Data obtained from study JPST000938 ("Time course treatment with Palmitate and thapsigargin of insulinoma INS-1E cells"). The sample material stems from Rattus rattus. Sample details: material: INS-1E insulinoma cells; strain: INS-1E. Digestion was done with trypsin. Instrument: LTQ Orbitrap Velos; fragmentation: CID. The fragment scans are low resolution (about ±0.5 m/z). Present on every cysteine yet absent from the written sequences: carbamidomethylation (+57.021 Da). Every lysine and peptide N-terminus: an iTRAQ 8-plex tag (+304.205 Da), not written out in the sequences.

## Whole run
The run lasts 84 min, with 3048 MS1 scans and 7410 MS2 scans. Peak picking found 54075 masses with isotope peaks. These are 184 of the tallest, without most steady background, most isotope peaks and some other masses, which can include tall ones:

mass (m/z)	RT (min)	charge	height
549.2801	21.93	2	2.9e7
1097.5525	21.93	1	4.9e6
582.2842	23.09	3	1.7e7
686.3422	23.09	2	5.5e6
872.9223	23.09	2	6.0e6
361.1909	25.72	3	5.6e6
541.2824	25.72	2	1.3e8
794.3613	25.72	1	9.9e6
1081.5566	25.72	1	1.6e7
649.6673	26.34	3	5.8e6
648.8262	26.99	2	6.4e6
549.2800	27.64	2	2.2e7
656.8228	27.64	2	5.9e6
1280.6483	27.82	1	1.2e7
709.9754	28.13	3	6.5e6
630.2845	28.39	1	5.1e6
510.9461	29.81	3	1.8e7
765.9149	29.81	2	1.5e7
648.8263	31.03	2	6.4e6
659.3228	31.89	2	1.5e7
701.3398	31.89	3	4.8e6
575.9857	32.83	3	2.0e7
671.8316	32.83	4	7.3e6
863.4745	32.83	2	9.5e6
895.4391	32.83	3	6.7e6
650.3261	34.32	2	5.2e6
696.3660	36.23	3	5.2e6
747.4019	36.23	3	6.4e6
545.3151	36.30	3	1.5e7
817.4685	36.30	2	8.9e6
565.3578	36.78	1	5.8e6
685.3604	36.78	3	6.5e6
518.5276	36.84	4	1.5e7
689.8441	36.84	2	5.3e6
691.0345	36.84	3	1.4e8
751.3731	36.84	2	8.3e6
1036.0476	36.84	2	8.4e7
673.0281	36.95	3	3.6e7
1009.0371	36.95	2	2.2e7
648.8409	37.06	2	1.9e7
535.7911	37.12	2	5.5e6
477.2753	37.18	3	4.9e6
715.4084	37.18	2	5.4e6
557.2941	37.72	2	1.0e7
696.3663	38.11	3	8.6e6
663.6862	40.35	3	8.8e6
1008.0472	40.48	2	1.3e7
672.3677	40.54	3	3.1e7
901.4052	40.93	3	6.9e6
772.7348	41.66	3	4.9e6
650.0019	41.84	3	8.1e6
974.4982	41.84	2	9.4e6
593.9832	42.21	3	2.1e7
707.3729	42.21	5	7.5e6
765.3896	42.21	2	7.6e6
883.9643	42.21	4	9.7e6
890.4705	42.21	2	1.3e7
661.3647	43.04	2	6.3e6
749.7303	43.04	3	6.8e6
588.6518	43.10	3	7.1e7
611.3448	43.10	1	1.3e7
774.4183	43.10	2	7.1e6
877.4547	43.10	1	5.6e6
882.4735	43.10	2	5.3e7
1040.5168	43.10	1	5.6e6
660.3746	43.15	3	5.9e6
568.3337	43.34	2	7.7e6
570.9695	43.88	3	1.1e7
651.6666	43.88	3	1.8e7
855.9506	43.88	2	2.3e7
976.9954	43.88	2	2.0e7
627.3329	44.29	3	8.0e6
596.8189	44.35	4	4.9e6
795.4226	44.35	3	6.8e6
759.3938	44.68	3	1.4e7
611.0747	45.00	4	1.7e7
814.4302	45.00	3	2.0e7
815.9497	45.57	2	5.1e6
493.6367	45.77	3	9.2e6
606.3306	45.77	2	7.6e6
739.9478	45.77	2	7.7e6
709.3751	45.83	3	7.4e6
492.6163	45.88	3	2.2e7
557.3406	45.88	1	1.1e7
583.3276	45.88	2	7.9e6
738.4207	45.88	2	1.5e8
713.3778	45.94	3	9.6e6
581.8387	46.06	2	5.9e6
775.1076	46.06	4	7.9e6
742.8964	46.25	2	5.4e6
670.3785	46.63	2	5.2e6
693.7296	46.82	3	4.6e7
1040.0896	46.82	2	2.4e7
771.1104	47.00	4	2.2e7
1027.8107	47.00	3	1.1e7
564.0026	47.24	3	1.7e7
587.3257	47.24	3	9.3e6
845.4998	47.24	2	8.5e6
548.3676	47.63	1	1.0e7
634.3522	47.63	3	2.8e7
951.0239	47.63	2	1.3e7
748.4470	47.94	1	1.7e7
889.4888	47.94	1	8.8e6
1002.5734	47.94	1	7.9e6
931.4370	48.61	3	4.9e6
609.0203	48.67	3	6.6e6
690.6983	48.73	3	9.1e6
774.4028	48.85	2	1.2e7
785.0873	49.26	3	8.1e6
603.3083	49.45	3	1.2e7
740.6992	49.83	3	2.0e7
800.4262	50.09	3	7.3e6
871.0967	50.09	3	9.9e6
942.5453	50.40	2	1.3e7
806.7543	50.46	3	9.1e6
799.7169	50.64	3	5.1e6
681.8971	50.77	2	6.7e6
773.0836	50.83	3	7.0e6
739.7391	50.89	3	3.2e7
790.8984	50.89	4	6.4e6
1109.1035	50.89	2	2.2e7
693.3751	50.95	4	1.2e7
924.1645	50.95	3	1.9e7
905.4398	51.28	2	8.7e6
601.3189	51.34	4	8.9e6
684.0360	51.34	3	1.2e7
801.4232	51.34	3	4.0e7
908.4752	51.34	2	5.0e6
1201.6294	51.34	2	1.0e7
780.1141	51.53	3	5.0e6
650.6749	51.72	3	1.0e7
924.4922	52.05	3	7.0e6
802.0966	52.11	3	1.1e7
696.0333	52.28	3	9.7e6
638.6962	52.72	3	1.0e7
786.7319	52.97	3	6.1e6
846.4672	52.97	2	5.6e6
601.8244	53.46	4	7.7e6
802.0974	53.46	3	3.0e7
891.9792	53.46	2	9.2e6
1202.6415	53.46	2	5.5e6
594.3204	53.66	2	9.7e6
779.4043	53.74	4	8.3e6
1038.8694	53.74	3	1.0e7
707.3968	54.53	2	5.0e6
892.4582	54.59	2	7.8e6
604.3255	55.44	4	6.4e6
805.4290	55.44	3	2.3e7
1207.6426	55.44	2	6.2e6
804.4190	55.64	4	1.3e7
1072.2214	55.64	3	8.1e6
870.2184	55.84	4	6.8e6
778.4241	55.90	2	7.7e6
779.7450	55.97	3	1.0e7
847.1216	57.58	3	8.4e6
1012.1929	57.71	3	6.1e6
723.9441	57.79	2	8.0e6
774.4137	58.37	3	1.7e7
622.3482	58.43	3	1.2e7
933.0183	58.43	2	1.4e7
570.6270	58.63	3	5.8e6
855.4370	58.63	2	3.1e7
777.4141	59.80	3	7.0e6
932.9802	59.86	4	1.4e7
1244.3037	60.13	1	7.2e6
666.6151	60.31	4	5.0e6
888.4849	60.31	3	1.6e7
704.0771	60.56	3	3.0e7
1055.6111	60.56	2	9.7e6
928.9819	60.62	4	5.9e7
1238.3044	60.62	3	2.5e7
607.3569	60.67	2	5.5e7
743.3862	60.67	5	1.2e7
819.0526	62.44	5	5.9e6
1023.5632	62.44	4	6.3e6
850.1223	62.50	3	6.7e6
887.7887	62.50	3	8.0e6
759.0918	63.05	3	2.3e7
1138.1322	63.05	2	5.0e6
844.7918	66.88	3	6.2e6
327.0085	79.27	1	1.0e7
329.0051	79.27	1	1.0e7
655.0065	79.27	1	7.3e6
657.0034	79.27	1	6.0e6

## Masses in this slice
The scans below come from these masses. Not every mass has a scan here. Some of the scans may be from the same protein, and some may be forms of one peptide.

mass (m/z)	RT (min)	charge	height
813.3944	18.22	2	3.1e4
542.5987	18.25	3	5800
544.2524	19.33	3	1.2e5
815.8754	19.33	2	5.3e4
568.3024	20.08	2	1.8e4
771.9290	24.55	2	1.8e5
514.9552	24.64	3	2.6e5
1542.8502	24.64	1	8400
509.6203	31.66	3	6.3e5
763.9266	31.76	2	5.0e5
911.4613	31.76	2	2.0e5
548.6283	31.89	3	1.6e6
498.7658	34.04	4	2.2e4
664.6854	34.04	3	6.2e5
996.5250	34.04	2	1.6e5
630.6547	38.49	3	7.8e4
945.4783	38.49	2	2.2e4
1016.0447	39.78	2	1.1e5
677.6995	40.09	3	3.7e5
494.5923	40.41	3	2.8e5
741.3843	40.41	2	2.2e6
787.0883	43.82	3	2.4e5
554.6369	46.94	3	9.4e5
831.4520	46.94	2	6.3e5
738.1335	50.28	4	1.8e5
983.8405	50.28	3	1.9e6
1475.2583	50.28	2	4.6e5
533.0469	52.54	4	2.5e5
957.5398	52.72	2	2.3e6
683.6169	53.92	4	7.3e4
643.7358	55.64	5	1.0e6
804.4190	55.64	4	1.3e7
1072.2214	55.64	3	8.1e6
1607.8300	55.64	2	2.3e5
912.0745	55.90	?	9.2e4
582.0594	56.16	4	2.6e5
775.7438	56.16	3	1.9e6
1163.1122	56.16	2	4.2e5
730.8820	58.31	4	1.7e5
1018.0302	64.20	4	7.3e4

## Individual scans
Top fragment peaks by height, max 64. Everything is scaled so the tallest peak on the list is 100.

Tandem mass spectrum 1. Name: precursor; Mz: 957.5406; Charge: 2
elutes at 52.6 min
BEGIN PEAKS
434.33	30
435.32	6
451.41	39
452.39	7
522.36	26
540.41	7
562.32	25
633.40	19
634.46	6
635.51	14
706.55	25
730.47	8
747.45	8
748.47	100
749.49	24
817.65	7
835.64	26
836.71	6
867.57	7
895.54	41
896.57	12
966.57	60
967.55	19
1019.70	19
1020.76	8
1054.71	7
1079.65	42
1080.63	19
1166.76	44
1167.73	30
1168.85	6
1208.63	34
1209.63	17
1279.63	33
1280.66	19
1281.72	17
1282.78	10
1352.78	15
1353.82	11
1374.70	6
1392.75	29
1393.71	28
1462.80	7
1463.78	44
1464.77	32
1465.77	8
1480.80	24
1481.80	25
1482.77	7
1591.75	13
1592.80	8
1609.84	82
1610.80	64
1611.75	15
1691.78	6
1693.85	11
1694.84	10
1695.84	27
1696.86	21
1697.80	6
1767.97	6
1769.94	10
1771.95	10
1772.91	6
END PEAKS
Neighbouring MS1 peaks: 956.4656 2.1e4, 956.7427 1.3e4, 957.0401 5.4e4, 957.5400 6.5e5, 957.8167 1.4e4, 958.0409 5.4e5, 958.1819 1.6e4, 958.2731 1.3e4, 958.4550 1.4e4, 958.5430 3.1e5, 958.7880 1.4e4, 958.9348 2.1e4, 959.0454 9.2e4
What it could be:
* EQADFAIEALAK, 50%
* EQADFALEALAK, 50%
Annotated peaks, taking the likeliest candidate: 434.33 b1+, 435.32 b1+ isotope, 451.41 y1+, 452.39 y1+ isotope, 522.36 y2+, 562.32 b2+, 633.40 b3+, 634.46 b3+ isotope, 635.51 y3+, 706.55 y4+, 730.47 b4-H2O+, 748.47 b4+, 749.49 b4+ isotope, 817.65 y5-H2O+, 835.64 y5+, 836.71 y5+ isotope, 867.57 a5+, 895.54 b5+, 896.57 b5+ isotope, 966.57 b6+, 967.55 b6+ isotope, 1019.70 y7+, 1020.76 y7+ isotope, 1079.65 b7+, 1080.63 b7+ isotope, 1166.76 y8+, 1167.73 y8+ isotope, 1208.63 b8+, 1209.63 b8+ isotope, 1279.63 b9+, 1280.66 b9+ isotope, 1352.78 y10+, 1353.82 y10+ isotope, 1374.70 b10-H2O+, 1392.75 b10+, 1393.71 b10+ isotope, 1462.80 y11-H2O+, 1463.78 b11+, 1464.77 b11+ isotope, 1480.80 y11+, 1481.80 y11+ isotope

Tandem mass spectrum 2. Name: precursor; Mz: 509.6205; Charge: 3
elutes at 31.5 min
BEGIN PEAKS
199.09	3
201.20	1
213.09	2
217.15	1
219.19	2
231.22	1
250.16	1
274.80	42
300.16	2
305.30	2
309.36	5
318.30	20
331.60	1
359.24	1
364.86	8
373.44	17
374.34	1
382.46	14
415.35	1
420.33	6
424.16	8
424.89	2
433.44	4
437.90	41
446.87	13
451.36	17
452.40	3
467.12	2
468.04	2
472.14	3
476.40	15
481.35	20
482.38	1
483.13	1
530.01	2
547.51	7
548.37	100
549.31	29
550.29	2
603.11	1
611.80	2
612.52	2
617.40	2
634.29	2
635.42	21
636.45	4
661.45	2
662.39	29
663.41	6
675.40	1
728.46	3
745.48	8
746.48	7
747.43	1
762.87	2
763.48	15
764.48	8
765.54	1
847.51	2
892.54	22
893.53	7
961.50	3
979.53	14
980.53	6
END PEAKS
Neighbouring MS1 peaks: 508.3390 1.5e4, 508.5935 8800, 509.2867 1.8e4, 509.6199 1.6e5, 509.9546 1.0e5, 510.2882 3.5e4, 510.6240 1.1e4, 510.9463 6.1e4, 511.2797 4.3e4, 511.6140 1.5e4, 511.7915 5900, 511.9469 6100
What it could be:
* DELTESPK, 99%
Annotated peaks: 274.80 y2++, 318.30 y3++, 373.44 b4-H2O++, 382.46 b4++, 420.33 b1+, 437.90 b5-H2O++, 446.87 b5++, 451.36 y1+, 452.40 y1+ isotope, 548.37 y2+, 635.42 y3+, 636.45 y3+ isotope, 662.39 b3+, 663.41 b3+ isotope, 745.48 b4-H2O+, 763.48 b4+, 892.54 b5+, 893.53 b5+ isotope, 979.53 b6+, 980.53 b6+ isotope

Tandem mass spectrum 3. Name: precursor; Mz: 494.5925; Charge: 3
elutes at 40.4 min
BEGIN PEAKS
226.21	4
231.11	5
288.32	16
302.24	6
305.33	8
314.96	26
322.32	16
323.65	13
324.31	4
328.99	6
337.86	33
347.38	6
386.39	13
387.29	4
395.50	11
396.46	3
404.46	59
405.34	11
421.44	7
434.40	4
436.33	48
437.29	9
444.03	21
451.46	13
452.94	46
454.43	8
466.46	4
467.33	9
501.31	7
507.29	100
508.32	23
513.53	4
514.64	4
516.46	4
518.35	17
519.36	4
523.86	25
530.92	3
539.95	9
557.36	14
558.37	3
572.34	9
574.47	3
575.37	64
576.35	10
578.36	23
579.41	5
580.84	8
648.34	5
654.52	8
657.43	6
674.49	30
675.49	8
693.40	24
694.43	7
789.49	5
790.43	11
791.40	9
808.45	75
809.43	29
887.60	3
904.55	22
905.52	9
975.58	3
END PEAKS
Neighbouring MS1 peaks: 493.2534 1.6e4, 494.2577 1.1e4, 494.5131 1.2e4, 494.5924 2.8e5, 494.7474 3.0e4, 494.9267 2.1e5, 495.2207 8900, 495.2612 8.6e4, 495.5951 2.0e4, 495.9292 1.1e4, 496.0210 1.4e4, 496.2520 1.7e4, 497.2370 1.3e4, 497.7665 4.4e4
What it could be:
* VNGVDDAANFR, 99%
Annotated peaks: 322.32 y2+, 337.86 b4++, 347.38 y6++, 386.39 b5-H2O++, 395.50 b5++, 404.46 b1+ or y7++, 436.33 y3+, 437.29 y3+ isotope, 444.03 b6-H2O++, 452.94 b6++, 454.43 y8++, 501.31 b2-NH3+, 507.29 y4+, 508.32 y4+ isotope, 518.35 b2+, 519.36 b2+ isotope, 523.86 b8++, 539.95 y10++, 557.36 b3-H2O+, 575.37 b3+, 576.35 b3+ isotope, 578.36 y5+, 579.41 y5+ isotope, 580.84 b9++, 654.52 b10++, 657.43 b4-NH3+, 674.49 b4+, 675.49 b4+ isotope, 693.40 y6+, 694.43 y6+ isotope, 789.49 b5+, 790.43 y7-H2O+, 808.45 y7+, 809.43 y7+ isotope, 904.55 b6+, 905.52 b6+ isotope, 975.58 b7+

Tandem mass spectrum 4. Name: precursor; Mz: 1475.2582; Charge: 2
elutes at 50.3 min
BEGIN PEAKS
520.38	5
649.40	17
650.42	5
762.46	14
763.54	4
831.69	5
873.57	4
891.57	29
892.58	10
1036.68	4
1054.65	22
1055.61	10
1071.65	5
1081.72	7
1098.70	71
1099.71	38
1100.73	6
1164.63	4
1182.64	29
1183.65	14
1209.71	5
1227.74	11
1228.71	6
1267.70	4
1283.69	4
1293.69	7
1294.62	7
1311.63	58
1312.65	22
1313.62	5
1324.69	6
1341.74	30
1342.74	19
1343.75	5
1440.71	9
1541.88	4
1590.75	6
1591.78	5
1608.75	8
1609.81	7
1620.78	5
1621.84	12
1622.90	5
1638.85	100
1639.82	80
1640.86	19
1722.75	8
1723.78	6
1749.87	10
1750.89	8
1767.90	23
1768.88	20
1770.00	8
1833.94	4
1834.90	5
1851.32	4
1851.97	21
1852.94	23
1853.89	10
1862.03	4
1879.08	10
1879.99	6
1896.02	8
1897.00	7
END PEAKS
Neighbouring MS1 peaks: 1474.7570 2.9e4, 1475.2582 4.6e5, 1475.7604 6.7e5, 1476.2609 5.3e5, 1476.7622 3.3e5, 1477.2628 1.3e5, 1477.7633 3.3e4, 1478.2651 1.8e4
What it could be:
* TNEIEYQEPTVNEPGLNTTLQVR, 99%
Annotated peaks: 520.38 b2+, 649.40 b3+, 650.42 b3+ isotope, 762.46 b4+, 763.54 b4+ isotope, 831.69 y7+, 873.57 b5-H2O+, 891.57 b5+, 892.58 b5+ isotope, 1036.68 b6-H2O+, 1054.65 b6+, 1055.61 b6+ isotope, 1081.72 y10-NH3+, 1098.70 y10+, 1099.71 y10+ isotope, 1164.63 b7-H2O+, 1182.64 b7+, 1183.65 b7+ isotope, 1209.71 y11-H2O+, 1227.74 y11+, 1228.71 y11+ isotope, 1283.69 a8+, 1293.69 b8-H2O+, 1311.63 b8+, 1312.65 b8+ isotope, 1324.69 y12-NH3+, 1341.74 y12+, 1342.74 y12+ isotope, 1440.71 y13+, 1541.88 y14+, 1590.75 b11-H2O+, 1608.75 b11+, 1609.81 b11+ isotope, 1621.84 y15-NH3+, 1622.90 y15-NH3+ isotope, 1638.85 y15+, 1639.82 y15+ isotope, 1722.75 b12+, 1723.78 b12+ isotope, 1749.87 y16-H2O+, 1767.90 y16+, 1768.88 y16+ isotope, 1833.94 b13-H2O+, 1834.90 b13-NH3+, 1851.97 b13+, 1852.94 b13+ isotope, 1879.08 y17-NH3+, 1879.99 y17-NH3+ isotope, 1896.02 y17+, 1897.00 y17+ isotope

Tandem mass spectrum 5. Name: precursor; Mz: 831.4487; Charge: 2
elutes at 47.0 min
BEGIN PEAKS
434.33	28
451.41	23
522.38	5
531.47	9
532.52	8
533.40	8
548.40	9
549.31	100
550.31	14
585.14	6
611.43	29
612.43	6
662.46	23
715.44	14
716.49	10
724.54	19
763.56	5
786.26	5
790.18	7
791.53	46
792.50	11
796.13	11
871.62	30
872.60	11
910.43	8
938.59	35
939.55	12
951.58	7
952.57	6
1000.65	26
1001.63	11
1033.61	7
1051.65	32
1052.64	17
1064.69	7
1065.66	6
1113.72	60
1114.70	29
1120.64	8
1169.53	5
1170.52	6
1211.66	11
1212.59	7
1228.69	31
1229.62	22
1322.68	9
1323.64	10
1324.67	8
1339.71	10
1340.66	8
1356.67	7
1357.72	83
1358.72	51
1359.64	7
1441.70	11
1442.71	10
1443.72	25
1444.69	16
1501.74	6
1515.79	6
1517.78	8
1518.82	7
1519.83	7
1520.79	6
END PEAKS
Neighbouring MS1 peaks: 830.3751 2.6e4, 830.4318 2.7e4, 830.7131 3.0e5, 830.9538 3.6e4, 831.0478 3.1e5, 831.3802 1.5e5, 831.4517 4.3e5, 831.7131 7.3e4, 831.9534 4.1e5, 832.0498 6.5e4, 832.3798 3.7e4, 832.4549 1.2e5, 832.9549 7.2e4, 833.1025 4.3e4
What it could be:
* EDIEFICK, 90%
Annotated peaks: 434.33 b1+, 451.41 y1+, 531.47 b2-H2O+, 548.40 y6-H2O++, 549.31 b2+, 550.31 b2+ isotope, 611.43 y2+, 612.43 y2+ isotope, 662.46 b3+, 724.54 y3+, 763.56 a4+, 791.53 b4+, 792.50 b4+ isotope, 871.62 y4+, 872.60 y4+ isotope, 938.59 b5+, 939.55 b5+ isotope, 1000.65 y5+, 1001.63 y5+ isotope, 1033.61 b6-H2O+, 1051.65 b6+, 1052.64 b6+ isotope, 1113.72 y6+, 1114.70 y6+ isotope, 1211.66 b7+, 1212.59 b7+ isotope, 1228.69 y7+, 1229.62 y7+ isotope

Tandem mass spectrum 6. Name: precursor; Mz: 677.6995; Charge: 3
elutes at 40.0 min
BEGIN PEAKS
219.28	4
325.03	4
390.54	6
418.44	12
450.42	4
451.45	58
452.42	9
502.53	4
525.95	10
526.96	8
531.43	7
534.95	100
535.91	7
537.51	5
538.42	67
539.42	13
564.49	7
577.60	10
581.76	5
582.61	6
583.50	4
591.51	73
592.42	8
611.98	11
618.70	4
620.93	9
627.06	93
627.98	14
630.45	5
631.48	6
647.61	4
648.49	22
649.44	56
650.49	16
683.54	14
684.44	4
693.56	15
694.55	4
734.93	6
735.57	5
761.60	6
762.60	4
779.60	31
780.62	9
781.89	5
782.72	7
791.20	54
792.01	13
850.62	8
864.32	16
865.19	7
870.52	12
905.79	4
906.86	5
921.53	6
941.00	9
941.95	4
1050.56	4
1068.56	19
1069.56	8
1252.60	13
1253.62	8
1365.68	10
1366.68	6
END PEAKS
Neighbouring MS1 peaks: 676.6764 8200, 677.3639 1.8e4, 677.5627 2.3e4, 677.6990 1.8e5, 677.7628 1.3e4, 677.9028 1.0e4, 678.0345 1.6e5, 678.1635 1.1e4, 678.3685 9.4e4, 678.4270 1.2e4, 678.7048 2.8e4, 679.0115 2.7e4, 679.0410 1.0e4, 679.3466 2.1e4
What it could be:
* EVDEQM[Dioxidation]LAIQSK, 90%
Annotated peaks: 390.54 y4++, 451.45 y1+, 452.42 y1+ isotope, 525.95 b6-H2O++, 534.95 b6++, 538.42 y2+, 539.42 y2+ isotope, 591.51 b7++, 627.06 b8++, 630.45 b3-H2O+, 648.49 b3+ or y3-H2O+, 649.44 y3-NH3+, 650.49 y3-NH3+ isotope, 683.54 b9++ or y9-H2O++, 761.60 y4-H2O+, 779.60 y4+, 780.62 y4+ isotope, 791.20 b11++, 850.62 y5+, 1050.56 b6-H2O+, 1068.56 b6+, 1069.56 b6+ isotope, 1252.60 b8+, 1253.62 b8+ isotope, 1365.68 b9+, 1366.68 b9+ isotope

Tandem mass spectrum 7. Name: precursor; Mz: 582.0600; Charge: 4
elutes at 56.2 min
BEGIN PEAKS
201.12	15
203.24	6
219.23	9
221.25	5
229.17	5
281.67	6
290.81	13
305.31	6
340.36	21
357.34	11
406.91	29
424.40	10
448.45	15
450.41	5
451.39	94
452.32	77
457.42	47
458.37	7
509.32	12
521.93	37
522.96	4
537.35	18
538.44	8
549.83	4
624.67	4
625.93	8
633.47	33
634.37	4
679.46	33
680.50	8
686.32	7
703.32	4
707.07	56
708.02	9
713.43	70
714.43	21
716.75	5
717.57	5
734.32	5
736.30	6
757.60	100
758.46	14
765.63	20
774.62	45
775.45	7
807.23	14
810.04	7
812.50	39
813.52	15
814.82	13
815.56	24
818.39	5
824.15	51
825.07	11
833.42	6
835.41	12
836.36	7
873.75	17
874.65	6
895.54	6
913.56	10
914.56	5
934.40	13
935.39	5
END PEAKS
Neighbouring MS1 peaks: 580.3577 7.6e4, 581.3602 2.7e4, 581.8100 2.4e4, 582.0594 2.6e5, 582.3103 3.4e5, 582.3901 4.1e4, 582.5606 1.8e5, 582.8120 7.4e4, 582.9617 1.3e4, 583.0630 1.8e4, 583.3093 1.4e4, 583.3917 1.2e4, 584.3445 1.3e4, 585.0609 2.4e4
What it could be:
* GFGFVTFENEDVVEK, 99%
Annotated peaks: 290.81 y2++, 340.36 y3++, 357.34 b4++, 406.91 b5++, 451.39 y1+, 457.42 b6++, 509.32 b2+, 521.93 b7-H2O++, 633.47 y8++, 679.46 y3+, 680.50 y3+ isotope, 707.07 y9++, 713.43 b4+, 714.43 b4+ isotope, 757.60 y10++, 765.63 b11-H2O++, 774.62 b11++, 807.23 y11++, 812.50 b5+, 813.52 b5+ isotope, 824.15 b12++, 873.75 b13++, 895.54 b6-H2O+, 913.56 b6+, 914.56 b6+ isotope

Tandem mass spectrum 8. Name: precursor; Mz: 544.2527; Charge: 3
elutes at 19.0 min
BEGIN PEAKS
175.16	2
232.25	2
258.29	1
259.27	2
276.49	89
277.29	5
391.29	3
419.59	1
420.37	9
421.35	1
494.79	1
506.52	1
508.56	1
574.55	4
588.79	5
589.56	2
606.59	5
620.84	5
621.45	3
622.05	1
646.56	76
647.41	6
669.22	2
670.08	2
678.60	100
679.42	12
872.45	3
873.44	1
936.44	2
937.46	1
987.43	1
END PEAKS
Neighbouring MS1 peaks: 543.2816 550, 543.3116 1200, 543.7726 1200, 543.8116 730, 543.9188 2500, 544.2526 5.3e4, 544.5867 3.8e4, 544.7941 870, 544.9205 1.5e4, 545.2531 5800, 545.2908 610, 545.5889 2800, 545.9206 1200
What it could be:
* DCM[Oxidation]RELDDTR, 99%
Annotated peaks: 276.49 y2+, 391.29 y3+, 420.37 b1+, 421.35 b1+ isotope, 606.59 y9++, 620.84 b7++, 678.60 b8++

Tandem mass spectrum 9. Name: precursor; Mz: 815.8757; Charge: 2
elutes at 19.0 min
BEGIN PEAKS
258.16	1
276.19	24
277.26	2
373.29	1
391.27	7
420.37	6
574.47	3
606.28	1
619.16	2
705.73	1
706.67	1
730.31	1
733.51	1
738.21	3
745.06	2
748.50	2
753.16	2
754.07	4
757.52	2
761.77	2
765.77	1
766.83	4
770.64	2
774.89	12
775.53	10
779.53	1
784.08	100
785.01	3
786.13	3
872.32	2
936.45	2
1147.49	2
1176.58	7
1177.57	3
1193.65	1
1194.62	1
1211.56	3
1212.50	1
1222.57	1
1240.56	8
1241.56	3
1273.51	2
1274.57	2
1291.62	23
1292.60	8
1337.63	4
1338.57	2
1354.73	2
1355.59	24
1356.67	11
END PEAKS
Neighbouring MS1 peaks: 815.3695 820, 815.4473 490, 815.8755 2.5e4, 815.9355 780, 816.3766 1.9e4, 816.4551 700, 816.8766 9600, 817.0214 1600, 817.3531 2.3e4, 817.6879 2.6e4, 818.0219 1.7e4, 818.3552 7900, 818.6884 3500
Same neutral mass as scan 8, at another charge and at about the same time. The peaks in common include scan 8's b1+, y2+ and y3+.
What it could be:
* DCM[Oxidation]RELDDTR, 99%
Annotated peaks: 276.19 y2+, 391.27 y3+, 420.37 b1+, 1211.56 y9+, 1212.50 y9+ isotope, 1222.57 b7-H2O+, 1240.56 b7+, 1241.56 b7+ isotope, 1337.63 b8-H2O+, 1355.59 b8+, 1356.67 b8+ isotope

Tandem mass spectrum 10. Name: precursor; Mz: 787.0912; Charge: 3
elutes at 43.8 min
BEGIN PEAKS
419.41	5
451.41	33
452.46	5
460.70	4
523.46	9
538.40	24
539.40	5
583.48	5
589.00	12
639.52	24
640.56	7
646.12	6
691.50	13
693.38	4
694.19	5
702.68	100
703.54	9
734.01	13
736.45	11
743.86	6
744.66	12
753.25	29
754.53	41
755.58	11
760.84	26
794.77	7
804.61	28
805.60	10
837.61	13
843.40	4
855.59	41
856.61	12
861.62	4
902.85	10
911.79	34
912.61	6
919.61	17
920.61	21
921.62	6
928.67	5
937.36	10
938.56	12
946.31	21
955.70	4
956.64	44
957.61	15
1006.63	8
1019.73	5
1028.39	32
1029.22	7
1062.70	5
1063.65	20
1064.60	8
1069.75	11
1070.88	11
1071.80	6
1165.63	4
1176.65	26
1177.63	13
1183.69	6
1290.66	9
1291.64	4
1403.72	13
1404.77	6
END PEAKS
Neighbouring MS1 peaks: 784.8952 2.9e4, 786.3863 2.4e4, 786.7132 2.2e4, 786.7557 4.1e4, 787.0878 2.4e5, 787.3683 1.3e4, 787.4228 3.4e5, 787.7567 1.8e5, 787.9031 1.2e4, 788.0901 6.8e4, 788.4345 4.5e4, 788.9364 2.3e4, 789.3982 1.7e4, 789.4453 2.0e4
What it could be:
* NNSAIDSGINLTTDTSK, 99%
Annotated peaks: 419.41 b1+, 451.41 y1+, 452.46 y1+ isotope, 523.46 b8-H2O++, 538.40 y2+, 539.40 y2+ isotope, 583.48 y8-H2O++, 589.00 b9++, 639.52 y3+, 640.56 y3+ isotope, 646.12 b10++, 691.50 b4+, 702.68 b11++, 736.45 y4-H2O+, 753.25 b12++, 754.53 y4+, 755.58 y4+ isotope, 804.61 b5+, 805.60 b5+ isotope, 837.61 y5-H2O+, 855.59 y5+, 856.61 y5+ isotope, 902.85 b15-H2O++, 911.79 b15++, 919.61 b6+, 938.56 y6-H2O+, 946.31 b16-H2O++, 956.64 y6+, 957.61 y6+ isotope, 1006.63 b7+, 1063.65 b8+, 1064.60 b8+ isotope, 1069.75 y7+, 1176.65 b9+, 1177.63 b9+ isotope, 1183.69 y8+, 1290.66 b10+, 1291.64 b10+ isotope, 1403.72 b11+, 1404.77 b11+ isotope

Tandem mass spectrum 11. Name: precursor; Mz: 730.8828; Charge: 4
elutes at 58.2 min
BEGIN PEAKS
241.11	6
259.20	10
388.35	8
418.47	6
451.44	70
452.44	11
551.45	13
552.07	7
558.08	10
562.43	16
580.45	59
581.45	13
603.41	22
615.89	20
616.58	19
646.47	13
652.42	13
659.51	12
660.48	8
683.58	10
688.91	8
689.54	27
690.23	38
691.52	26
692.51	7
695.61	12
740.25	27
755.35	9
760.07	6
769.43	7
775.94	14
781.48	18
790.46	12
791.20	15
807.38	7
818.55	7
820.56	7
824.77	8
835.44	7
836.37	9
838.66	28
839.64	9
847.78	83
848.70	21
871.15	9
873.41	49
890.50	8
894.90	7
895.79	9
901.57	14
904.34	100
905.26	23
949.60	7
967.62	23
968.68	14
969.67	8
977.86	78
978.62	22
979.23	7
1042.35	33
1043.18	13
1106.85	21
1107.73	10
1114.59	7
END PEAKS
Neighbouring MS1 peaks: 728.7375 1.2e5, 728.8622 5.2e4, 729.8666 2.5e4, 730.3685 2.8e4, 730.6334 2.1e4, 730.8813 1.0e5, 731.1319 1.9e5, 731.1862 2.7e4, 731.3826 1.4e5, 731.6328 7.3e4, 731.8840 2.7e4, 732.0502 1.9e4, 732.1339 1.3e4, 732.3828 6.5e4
What it could be:
* LLEDRVAEFTTNLM[Oxidation]EEEEK, 99%
Annotated peaks: 418.47 b1+, 451.44 y1+, 452.44 y1+ isotope, 551.45 b7++, 558.08 y6++, 562.43 y2-H2O+, 580.45 y2+, 581.45 y2+ isotope, 615.89 b8++, 689.54 b9++, 691.52 y3-H2O+, 740.25 b10++, 790.46 b11++, 820.56 y4-H2O+, 835.44 y18+++, 838.66 y4+ or b12-H2O++, 847.78 b12++, 901.57 y12-H2O++, 904.34 b13++, 949.60 y5-H2O+, 967.62 y5+, 968.68 y5+ isotope, 977.86 b14++, 1042.35 b15++, 1106.85 b16++, 1114.59 y6+

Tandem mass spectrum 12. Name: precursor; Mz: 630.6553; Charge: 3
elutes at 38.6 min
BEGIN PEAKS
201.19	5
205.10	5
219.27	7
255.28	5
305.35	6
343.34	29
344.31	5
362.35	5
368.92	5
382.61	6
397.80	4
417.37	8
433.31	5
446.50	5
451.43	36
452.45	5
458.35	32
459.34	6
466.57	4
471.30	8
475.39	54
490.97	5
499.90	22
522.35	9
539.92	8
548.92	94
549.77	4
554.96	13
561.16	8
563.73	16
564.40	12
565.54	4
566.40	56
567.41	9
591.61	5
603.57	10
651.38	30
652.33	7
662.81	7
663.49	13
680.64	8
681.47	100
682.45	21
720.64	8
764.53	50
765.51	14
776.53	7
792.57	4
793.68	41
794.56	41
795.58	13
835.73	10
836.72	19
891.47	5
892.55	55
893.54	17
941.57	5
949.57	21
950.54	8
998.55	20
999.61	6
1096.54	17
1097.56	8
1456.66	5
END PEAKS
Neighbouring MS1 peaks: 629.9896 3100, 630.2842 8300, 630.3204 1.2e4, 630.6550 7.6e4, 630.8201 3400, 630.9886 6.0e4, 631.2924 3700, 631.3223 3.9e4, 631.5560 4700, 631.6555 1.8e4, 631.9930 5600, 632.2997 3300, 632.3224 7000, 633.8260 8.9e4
What it could be:
* GCEIQGM[Oxidation]LDDK, 99%
Annotated peaks: 362.35 b1+, 397.80 y4++, 433.31 y1-H2O+, 451.43 y1+, 452.45 y1+ isotope, 471.30 y5++, 475.39 b6++, 490.97 y6-H2O++, 499.90 y6++, 522.35 b2+, 539.92 b7-H2O++, 548.92 b7++, 554.96 y7-H2O++, 563.73 y7++, 566.40 y2+, 567.41 y2+ isotope, 651.38 b3+, 652.33 b3+ isotope, 662.81 b9++, 681.47 y3+, 682.45 y3+ isotope, 720.64 b10++, 764.53 b4+, 765.51 b4+ isotope, 776.53 y4-H2O+, 794.56 y4+, 795.58 y4+ isotope, 892.55 b5+, 893.54 b5+ isotope, 941.57 y5+, 949.57 b6+, 950.54 b6+ isotope, 998.55 y6+, 999.61 y6+ isotope, 1096.54 b7+, 1097.56 b7+ isotope

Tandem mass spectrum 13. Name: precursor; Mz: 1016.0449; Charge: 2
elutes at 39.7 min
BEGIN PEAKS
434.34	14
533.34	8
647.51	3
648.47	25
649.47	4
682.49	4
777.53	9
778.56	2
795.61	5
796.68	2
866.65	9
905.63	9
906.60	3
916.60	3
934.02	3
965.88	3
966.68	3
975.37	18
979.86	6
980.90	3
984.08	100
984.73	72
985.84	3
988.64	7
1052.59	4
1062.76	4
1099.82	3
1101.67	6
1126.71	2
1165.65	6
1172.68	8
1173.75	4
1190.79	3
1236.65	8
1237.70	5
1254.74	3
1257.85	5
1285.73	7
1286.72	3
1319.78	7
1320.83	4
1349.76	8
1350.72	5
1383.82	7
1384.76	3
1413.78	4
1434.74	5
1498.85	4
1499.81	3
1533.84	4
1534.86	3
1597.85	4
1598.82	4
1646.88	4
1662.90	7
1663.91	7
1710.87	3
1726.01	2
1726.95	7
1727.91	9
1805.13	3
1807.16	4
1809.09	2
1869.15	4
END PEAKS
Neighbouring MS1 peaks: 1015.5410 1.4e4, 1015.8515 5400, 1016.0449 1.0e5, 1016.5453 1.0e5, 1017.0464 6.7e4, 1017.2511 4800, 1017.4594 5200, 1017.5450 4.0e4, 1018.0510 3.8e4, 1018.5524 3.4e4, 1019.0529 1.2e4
What it could be:
* EVDEQM[Dioxidation]LAIQSK, 40%
Annotated peaks: 434.34 b1+, 533.34 b2+, 648.47 b3+, 777.53 b4+, 778.56 b4+ isotope, 905.63 b5+, 906.60 b5+ isotope, 1126.71 y7+, 1254.74 y8+, 1383.82 y9+, 1384.76 y9+ isotope, 1498.85 y10+, 1499.81 y10+ isotope, 1597.85 y11+, 1598.82 y11+ isotope

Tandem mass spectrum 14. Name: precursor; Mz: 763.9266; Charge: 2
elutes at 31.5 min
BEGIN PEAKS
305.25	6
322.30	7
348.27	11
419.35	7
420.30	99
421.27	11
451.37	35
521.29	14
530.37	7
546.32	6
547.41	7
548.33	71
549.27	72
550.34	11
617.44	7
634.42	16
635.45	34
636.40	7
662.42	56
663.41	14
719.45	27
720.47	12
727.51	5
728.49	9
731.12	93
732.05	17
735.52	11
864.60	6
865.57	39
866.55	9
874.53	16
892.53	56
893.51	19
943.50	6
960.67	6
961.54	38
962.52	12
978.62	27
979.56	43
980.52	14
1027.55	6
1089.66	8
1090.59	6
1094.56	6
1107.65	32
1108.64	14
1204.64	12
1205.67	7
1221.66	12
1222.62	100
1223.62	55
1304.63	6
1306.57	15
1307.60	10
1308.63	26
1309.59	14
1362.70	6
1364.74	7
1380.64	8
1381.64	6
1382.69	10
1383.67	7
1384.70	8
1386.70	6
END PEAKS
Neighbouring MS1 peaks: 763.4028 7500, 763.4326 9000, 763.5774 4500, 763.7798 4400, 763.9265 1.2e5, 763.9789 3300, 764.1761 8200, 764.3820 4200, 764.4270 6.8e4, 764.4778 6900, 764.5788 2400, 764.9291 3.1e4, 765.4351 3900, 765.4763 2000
The same neutral mass as scan 2, in a different charge state and at about the same time. The peaks in common include that scan's b1+, b3+, b5+, b6+, y1+, y2+ and y3+.
What it could be:
* DELTESPK, 99%
Annotated peaks: 420.30 b1+, 421.27 b1+ isotope, 451.37 y1+, 521.29 a2+, 530.37 y2-H2O+, 548.33 y2+, 549.27 b2+, 550.34 b2+ isotope, 617.44 y3-H2O+, 634.42 a3+, 635.45 y3+, 636.40 y3+ isotope, 662.42 b3+, 663.41 b3+ isotope, 864.60 a5+, 865.57 y5+, 866.55 y5+ isotope, 874.53 b5-H2O+, 892.53 b5+, 893.51 b5+ isotope, 960.67 y6-H2O+, 961.54 b6-H2O+, 962.52 b6-H2O+ isotope, 978.62 y6+, 979.56 b6+, 980.52 b6+ isotope, 1089.66 y7-H2O+, 1107.65 y7+, 1108.64 y7+ isotope

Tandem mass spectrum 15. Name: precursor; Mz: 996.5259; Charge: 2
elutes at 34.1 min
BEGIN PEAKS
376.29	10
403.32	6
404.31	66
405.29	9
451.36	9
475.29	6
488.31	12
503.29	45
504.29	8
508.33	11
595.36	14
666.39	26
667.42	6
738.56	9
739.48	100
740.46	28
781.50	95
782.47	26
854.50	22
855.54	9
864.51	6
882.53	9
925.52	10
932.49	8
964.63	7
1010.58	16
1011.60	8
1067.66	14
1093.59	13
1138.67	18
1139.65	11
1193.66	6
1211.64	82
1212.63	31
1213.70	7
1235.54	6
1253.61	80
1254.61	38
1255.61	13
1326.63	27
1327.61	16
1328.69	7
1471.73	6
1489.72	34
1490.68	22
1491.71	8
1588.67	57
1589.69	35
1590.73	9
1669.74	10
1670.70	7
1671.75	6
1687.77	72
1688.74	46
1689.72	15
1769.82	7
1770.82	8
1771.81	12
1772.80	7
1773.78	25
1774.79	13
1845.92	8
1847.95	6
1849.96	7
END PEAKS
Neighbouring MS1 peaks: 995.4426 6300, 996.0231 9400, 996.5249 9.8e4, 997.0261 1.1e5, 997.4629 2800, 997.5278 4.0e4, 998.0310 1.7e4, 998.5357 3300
What it could be:
* VVYDTQGADGSSGK, 99%
Annotated peaks: 376.29 a1+, 404.31 b1+, 405.29 b1+ isotope, 451.36 y1+, 475.29 a2+, 503.29 b2+, 504.29 b2+ isotope, 508.33 y2+, 595.36 y3+, 666.39 b3+, 667.42 b3+ isotope, 739.48 y5+, 740.46 y5+ isotope, 781.50 b4+, 782.47 b4+ isotope, 854.50 y6+, 855.54 y6+ isotope, 864.51 b5-H2O+, 882.53 b5+, 925.52 y7+, 964.63 y8-H2O+, 1010.58 b6+, 1011.60 b6+ isotope, 1067.66 b7+, 1093.59 y9-NH3+, 1138.67 b8+, 1139.65 b8+ isotope, 1193.66 y10-H2O+, 1211.64 y10+, 1212.63 y10+ isotope, 1235.54 b9-H2O+, 1253.61 b9+, 1254.61 b9+ isotope, 1326.63 y11+, 1327.61 y11+ isotope, 1471.73 y12-H2O+, 1489.72 y12+, 1490.68 y12+ isotope, 1588.67 y13+, 1589.69 y13+ isotope

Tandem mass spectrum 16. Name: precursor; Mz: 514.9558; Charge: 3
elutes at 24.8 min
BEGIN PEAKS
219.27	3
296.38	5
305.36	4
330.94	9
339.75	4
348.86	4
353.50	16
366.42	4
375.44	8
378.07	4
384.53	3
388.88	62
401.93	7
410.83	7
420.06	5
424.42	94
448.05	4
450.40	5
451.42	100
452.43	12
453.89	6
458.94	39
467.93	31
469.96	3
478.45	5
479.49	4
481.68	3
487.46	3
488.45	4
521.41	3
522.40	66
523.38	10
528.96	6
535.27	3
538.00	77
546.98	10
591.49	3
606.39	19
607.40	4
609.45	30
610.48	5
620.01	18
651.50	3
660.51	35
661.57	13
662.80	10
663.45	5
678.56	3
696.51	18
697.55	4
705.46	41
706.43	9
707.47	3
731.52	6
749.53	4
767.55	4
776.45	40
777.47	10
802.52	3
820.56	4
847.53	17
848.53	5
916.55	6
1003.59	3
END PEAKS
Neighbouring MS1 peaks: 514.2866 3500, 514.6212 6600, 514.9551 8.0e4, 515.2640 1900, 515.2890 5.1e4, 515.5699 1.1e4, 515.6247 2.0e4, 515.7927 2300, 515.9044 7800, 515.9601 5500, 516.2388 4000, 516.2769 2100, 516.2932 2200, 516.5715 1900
What it could be:
* DDAVAASSAK, 99%
Annotated peaks: 353.50 b4++, 375.44 y5-H2O++, 384.53 y5++, 388.88 b5++, 420.06 y6++, 424.42 b6++, 451.42 y1+, 452.43 y1+ isotope, 458.94 b7-H2O++, 467.93 b7++, 522.40 y2+, 523.38 y2+ isotope, 535.27 b2+, 538.00 b9-H2O++, 546.98 b9++, 591.49 y3-H2O+, 606.39 b3+, 607.40 b3+ isotope, 609.45 y3+, 610.48 y3+ isotope, 678.56 y4-H2O+, 696.51 y4+, 697.55 y4+ isotope, 705.46 b4+, 706.43 b4+ isotope, 749.53 y5-H2O+, 767.55 y5+, 776.45 b5+, 777.47 b5+ isotope, 820.56 y6-H2O+, 847.53 b6+, 848.53 b6+ isotope, 916.55 b7-H2O+, 1003.59 b8-H2O+

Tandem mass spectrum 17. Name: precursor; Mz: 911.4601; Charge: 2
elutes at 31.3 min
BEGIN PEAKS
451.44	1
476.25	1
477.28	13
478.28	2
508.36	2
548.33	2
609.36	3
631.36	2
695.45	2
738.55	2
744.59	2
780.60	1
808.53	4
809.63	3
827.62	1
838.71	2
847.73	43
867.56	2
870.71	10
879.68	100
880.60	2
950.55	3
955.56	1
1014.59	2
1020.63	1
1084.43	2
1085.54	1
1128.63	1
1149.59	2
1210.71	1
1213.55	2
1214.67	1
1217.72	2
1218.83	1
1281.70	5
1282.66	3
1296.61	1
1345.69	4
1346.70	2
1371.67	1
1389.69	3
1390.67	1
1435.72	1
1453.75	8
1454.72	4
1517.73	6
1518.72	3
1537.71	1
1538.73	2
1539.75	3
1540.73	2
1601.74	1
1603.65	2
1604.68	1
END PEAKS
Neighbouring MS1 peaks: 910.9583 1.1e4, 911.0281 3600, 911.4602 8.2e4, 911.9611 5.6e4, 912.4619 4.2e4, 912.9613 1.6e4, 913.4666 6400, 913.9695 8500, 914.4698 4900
What it could be:
* GDAM[Oxidation]IM[Oxidation]EETGK, 90%
Annotated peaks: 477.28 b2+, 478.28 b2+ isotope, 548.33 b3+, 609.36 y3+, 738.55 y4+, 808.53 b5+, 867.56 y5+, 1345.69 y9+, 1346.70 y9+ isotope

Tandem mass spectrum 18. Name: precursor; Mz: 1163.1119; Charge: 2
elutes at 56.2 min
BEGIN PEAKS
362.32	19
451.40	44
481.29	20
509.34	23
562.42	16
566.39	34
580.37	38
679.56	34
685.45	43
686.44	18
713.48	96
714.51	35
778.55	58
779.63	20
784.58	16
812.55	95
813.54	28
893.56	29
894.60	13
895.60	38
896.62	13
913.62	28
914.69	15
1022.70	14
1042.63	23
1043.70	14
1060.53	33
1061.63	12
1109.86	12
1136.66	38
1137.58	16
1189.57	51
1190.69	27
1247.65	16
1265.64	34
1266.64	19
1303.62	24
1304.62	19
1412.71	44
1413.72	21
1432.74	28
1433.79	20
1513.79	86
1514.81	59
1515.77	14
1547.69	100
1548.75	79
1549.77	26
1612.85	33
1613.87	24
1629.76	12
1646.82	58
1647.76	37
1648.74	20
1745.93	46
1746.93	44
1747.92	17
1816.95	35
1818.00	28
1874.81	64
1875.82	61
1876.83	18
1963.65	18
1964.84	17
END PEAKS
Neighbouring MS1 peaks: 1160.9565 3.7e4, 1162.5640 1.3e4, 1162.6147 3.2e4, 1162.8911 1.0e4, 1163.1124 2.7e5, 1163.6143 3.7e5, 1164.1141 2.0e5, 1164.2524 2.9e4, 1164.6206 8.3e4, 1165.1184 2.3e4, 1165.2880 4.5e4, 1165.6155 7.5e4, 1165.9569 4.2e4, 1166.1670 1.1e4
The same neutral mass as scan 7, in a different charge state and at about the same time. Recurring here: scan 7's b2+, b4+, b5+, b6+, y1+ and y3+.
What it could be:
* GFGFVTFENEDVVEK, 99%
Annotated peaks: 362.32 b1+, 451.40 y1+, 481.29 a2+, 509.34 b2+, 562.42 y2-H2O+, 566.39 b3+, 580.37 y2+, 679.56 y3+, 685.45 a4+, 713.48 b4+, 714.51 b4+ isotope, 778.55 y4+, 779.63 y4+ isotope, 784.58 a5+, 812.55 b5+, 813.54 b5+ isotope, 893.56 y5+, 894.60 y5+ isotope, 895.60 b6-H2O+, 896.62 b6-H2O+ isotope, 913.62 b6+, 914.69 b6+ isotope, 1022.70 y6+, 1042.63 b7-H2O+, 1043.70 b7-H2O+ isotope, 1060.53 b7+, 1061.63 b7+ isotope, 1136.66 y7+, 1137.58 y7+ isotope, 1189.57 b8+, 1190.69 b8+ isotope, 1247.65 y8-H2O+, 1265.64 y8+, 1266.64 y8+ isotope, 1303.62 b9+, 1304.62 b9+ isotope, 1412.71 y9+, 1413.72 y9+ isotope, 1432.74 b10+, 1433.79 b10+ isotope, 1513.79 y10+, 1514.81 y10+ isotope, 1547.69 b11+, 1548.75 b11+ isotope, 1612.85 y11+, 1613.87 y11+ isotope, 1629.76 b12-NH3+, 1646.82 b12+, 1647.76 b12+ isotope, 1745.93 b13+, 1746.93 b13+ isotope, 1816.95 y13+, 1818.00 y13+ isotope, 1874.81 b14+, 1875.82 b14+ isotope

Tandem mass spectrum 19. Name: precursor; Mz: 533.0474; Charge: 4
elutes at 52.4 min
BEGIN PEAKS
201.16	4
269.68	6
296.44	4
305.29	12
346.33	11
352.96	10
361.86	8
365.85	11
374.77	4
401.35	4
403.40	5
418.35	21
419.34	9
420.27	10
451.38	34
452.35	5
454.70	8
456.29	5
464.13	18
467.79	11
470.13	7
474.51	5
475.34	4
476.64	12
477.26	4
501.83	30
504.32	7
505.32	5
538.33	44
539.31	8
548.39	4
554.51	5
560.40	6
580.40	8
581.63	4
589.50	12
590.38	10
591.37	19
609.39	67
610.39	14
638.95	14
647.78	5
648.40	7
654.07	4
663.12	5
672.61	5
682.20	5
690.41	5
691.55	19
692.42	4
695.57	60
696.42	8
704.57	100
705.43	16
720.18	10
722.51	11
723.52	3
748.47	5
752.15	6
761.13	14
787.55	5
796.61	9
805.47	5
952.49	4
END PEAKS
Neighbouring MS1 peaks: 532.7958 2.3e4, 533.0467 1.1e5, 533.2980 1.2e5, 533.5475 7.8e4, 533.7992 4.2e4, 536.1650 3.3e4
What it could be:
* IGNTGGM[Oxidation]LDNILASK selected as M+1, 80%
Annotated peaks: 269.68 y2++, 305.29 y3++, 361.86 y4++, 418.35 b1+, 451.38 y1+, 452.35 y1+ isotope, 476.64 b7++, 538.33 y2+, 539.31 y2+ isotope, 580.40 y8-H2O++, 589.50 y8++ or b3+, 591.37 y3-H2O+, 609.39 y3+, 610.39 y3+ isotope, 663.12 y9++, 690.41 b4+, 691.55 y10++, 720.18 y11++, 722.51 y4+, 723.52 y4+ isotope

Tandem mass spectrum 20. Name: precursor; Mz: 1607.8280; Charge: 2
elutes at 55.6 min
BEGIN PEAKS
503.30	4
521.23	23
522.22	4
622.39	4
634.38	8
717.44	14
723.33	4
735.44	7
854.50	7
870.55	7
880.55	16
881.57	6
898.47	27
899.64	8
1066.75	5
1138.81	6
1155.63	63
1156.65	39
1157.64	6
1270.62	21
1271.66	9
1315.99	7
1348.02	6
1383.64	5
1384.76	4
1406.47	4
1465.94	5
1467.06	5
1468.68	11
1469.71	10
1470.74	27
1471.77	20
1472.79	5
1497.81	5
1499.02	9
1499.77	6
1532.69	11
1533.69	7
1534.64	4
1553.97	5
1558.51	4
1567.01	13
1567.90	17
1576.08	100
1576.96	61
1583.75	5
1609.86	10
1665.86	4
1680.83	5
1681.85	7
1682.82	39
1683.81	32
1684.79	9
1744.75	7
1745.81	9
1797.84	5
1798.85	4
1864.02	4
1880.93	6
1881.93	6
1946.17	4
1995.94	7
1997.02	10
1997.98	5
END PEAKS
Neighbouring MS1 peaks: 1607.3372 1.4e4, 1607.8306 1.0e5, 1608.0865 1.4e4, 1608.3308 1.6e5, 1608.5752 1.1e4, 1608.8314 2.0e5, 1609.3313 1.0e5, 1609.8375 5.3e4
What it could be:
* TDITYPAGFM[Oxidation]DVISIDKTGENFR, 99%
Annotated peaks: 503.30 b2-H2O+, 521.23 b2+, 522.22 b2+ isotope, 622.39 y5+, 634.38 b3+, 717.44 b4-H2O+, 723.33 y6+, 735.44 b4+, 870.55 a5+, 880.55 b5-H2O+, 881.57 b5-H2O+ isotope, 898.47 b5+, 1155.63 y7+, 1156.65 y7+ isotope, 1270.62 y8+ or b9+, 1383.64 y9+, 1384.76 y9+ isotope, 1470.74 y10+, 1471.77 y10+ isotope, 1532.69 b11+, 1533.69 b11+ isotope, 1583.75 y11+, 1665.86 y12-NH3+, 1682.82 y12+, 1683.81 y12+ isotope, 1744.75 b13+, 1797.84 y13+, 1798.85 y13+ isotope

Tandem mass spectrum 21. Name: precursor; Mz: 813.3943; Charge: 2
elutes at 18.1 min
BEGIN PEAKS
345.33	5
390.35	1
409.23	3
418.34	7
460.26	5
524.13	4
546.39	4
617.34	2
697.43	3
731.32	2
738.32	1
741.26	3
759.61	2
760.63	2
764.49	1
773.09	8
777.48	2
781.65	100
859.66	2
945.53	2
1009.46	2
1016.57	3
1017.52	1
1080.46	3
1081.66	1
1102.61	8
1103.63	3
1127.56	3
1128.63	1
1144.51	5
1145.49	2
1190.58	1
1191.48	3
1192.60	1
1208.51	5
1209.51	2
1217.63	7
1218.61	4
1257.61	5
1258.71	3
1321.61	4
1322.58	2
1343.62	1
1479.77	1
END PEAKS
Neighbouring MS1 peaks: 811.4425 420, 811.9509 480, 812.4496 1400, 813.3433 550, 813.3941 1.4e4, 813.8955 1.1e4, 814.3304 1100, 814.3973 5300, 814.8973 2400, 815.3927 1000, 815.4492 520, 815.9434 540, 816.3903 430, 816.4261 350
What it could be:
* IQANQQDDSM[Oxidation]R, 99%
Annotated peaks: 390.35 a1+, 409.23 y3+, 418.34 b1+, 524.13 y4+, 546.39 b2+, 617.34 b3+, 731.32 b4+, 1009.46 y8+, 1080.46 y9+, 1081.66 y9+ isotope, 1102.61 b7+, 1103.63 b7+ isotope, 1191.48 y10-NH3+, 1192.60 y10-NH3+ isotope, 1208.51 y10+, 1209.51 y10+ isotope, 1217.63 b8+, 1218.61 b8+ isotope

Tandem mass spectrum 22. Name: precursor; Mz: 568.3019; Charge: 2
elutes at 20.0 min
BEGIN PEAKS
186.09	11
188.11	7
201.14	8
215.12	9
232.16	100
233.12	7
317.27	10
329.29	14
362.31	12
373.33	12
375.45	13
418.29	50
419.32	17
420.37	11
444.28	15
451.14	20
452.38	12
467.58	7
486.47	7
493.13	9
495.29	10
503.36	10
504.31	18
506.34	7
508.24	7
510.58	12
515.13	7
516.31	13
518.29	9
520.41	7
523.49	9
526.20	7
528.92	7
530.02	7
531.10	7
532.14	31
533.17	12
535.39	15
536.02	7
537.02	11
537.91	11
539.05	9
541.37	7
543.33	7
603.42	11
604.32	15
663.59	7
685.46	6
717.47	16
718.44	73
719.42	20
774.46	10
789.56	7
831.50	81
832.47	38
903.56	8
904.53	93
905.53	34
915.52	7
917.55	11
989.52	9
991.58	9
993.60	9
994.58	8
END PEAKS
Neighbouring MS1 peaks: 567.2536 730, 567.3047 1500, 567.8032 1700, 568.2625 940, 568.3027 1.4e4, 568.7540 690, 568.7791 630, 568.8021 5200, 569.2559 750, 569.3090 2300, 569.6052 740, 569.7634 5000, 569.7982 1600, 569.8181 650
What it could be:
* GGIADADGR, 99%
Annotated peaks: 232.16 y2+, 362.31 b1+, 418.29 y4+, 419.32 b2+, 504.31 a3+, 603.42 b4+, 604.32 y6+, 717.47 y7+, 718.44 b5+, 719.42 b5+ isotope, 774.46 y8+, 789.56 b6+, 904.53 b7+, 905.53 b7+ isotope

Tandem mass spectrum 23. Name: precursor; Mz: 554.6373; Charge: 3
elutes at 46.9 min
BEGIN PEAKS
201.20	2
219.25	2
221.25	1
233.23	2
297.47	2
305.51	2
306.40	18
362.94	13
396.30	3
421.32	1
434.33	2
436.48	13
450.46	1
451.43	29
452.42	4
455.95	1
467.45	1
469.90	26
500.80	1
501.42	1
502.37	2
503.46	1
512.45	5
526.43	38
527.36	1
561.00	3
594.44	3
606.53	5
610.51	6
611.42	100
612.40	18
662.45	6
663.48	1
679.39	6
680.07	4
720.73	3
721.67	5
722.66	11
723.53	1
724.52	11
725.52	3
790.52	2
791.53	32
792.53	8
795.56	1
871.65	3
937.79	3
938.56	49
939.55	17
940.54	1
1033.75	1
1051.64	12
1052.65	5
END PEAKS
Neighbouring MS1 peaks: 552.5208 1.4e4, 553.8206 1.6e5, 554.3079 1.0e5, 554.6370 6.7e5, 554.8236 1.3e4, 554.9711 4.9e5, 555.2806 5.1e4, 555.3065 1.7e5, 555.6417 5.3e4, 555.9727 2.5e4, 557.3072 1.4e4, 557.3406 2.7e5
Same neutral mass as scan 5, in a different charge state and at about the same time. The peaks in common include scan 5's b3+, b4+, b5+, b6+, y1+, y2+, y3+ and y4+.
What it could be:
* EDIEFICK, 99%
Annotated peaks: 306.40 y2++, 362.94 y3++, 396.30 b4++, 434.33 b1+, 436.48 y4++, 451.43 y1+, 452.42 y1+ isotope, 469.90 b5++, 526.43 b6++, 594.44 y2-NH3+, 611.42 y2+, 612.40 y2+ isotope, 662.45 b3+, 663.48 b3+ isotope, 724.52 y3+, 725.52 y3+ isotope, 791.53 b4+, 792.53 b4+ isotope, 871.65 y4+, 938.56 b5+, 939.55 b5+ isotope, 1051.64 b6+, 1052.65 b6+ isotope

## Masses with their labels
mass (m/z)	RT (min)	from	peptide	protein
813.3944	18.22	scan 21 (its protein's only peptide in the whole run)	IQANQQDDSM[Oxidation]R	Lsr (rests on one peptide)
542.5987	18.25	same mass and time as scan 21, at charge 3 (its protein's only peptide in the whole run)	IQANQQDDSM[Oxidation]R	Lsr (rests on one peptide)
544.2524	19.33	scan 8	DCM[Oxidation]RELDDTR	a variant or close relative of Myh9
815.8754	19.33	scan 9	DCM[Oxidation]RELDDTR	a variant or close relative of Myh9
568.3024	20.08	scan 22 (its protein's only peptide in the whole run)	GGIADADGR	Mpdz (rests on one peptide)
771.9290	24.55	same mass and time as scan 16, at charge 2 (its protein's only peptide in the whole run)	DDAVAASSAK	Diaph1 (rests on one peptide)
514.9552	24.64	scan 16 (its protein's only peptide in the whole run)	DDAVAASSAK	Diaph1 (rests on one peptide)
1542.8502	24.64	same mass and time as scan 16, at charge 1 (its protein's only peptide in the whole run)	DDAVAASSAK	Diaph1 (rests on one peptide)
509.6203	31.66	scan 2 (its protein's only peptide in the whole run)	DELTESPK	Serbp1 (rests on one peptide)
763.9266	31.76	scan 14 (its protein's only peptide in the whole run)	DELTESPK	Serbp1 (rests on one peptide)
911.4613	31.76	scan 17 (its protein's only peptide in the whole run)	GDAM[Oxidation]IM[Oxidation]EETGK	Pa2g4 (rests on one peptide)
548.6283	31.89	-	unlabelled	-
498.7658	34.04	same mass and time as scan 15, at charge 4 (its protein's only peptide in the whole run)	VVYDTQGADGSSGK	Rab27b (rests on one peptide)
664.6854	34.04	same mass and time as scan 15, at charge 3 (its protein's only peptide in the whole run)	VVYDTQGADGSSGK	Rab27b (rests on one peptide)
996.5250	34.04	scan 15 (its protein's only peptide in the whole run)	VVYDTQGADGSSGK	Rab27b (rests on one peptide)
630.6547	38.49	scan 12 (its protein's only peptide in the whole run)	GCEIQGM[Oxidation]LDDK	Aqr (rests on one peptide)
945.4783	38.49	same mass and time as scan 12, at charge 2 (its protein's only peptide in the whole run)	GCEIQGM[Oxidation]LDDK	Aqr (rests on one peptide)
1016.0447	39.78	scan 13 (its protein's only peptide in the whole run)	EVDEQM[Dioxidation]LAIQSK (only a guess)	Tubb3, if the peptide is right (rests on one peptide)
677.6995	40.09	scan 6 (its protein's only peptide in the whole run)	EVDEQM[Dioxidation]LAIQSK	Tubb3 (rests on one peptide)
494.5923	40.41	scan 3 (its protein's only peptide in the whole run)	VNGVDDAANFR	Myo1b (rests on one peptide)
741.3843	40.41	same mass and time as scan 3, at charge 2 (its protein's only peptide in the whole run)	VNGVDDAANFR	Myo1b (rests on one peptide)
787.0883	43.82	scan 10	NNSAIDSGINLTTDTSK	Atp2b2
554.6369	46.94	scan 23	EDIEFICK	Cct4
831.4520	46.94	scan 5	EDIEFICK	Cct4
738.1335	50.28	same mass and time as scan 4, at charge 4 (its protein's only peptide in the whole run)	TNEIEYQEPTVNEPGLNTTLQVR	Micu2 (rests on one peptide)
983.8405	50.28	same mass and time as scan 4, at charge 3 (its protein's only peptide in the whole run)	TNEIEYQEPTVNEPGLNTTLQVR	Micu2 (rests on one peptide)
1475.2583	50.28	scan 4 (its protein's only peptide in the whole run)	TNEIEYQEPTVNEPGLNTTLQVR	Micu2 (rests on one peptide)
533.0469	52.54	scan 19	IGNTGGM[Oxidation]LDNILASK selected as M+1 (uncertain)	Acly, if the peptide is right
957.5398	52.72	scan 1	EQADFAIEALAK (I or L uncertain)	Myh9 (or a close relative)
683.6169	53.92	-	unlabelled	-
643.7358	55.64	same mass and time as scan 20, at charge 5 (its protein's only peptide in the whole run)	TDITYPAGFM[Oxidation]DVISIDKTGENFR	Rps4x (rests on one peptide)
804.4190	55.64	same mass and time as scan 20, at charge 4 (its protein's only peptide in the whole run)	TDITYPAGFM[Oxidation]DVISIDKTGENFR	Rps4x (rests on one peptide)
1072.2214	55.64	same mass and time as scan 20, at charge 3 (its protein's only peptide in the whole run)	TDITYPAGFM[Oxidation]DVISIDKTGENFR	Rps4x (rests on one peptide)
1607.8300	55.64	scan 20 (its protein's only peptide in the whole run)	TDITYPAGFM[Oxidation]DVISIDKTGENFR	Rps4x (rests on one peptide)
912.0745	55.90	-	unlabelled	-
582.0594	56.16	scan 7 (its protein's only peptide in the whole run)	GFGFVTFENEDVVEK	Msi2 (rests on one peptide)
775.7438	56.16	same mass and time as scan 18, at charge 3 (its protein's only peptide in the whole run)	GFGFVTFENEDVVEK	Msi2 (rests on one peptide)
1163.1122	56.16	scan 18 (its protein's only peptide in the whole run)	GFGFVTFENEDVVEK	Msi2 (rests on one peptide)
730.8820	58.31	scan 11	LLEDRVAEFTTNLM[Oxidation]EEEEK	a variant or close relative of Myh9
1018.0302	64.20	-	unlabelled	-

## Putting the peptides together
- Scans 1, 8, 9 and 11: 3 peptides of Myosin-9 (Myh9, Q62812, Rattus norvegicus) or of its close relatives.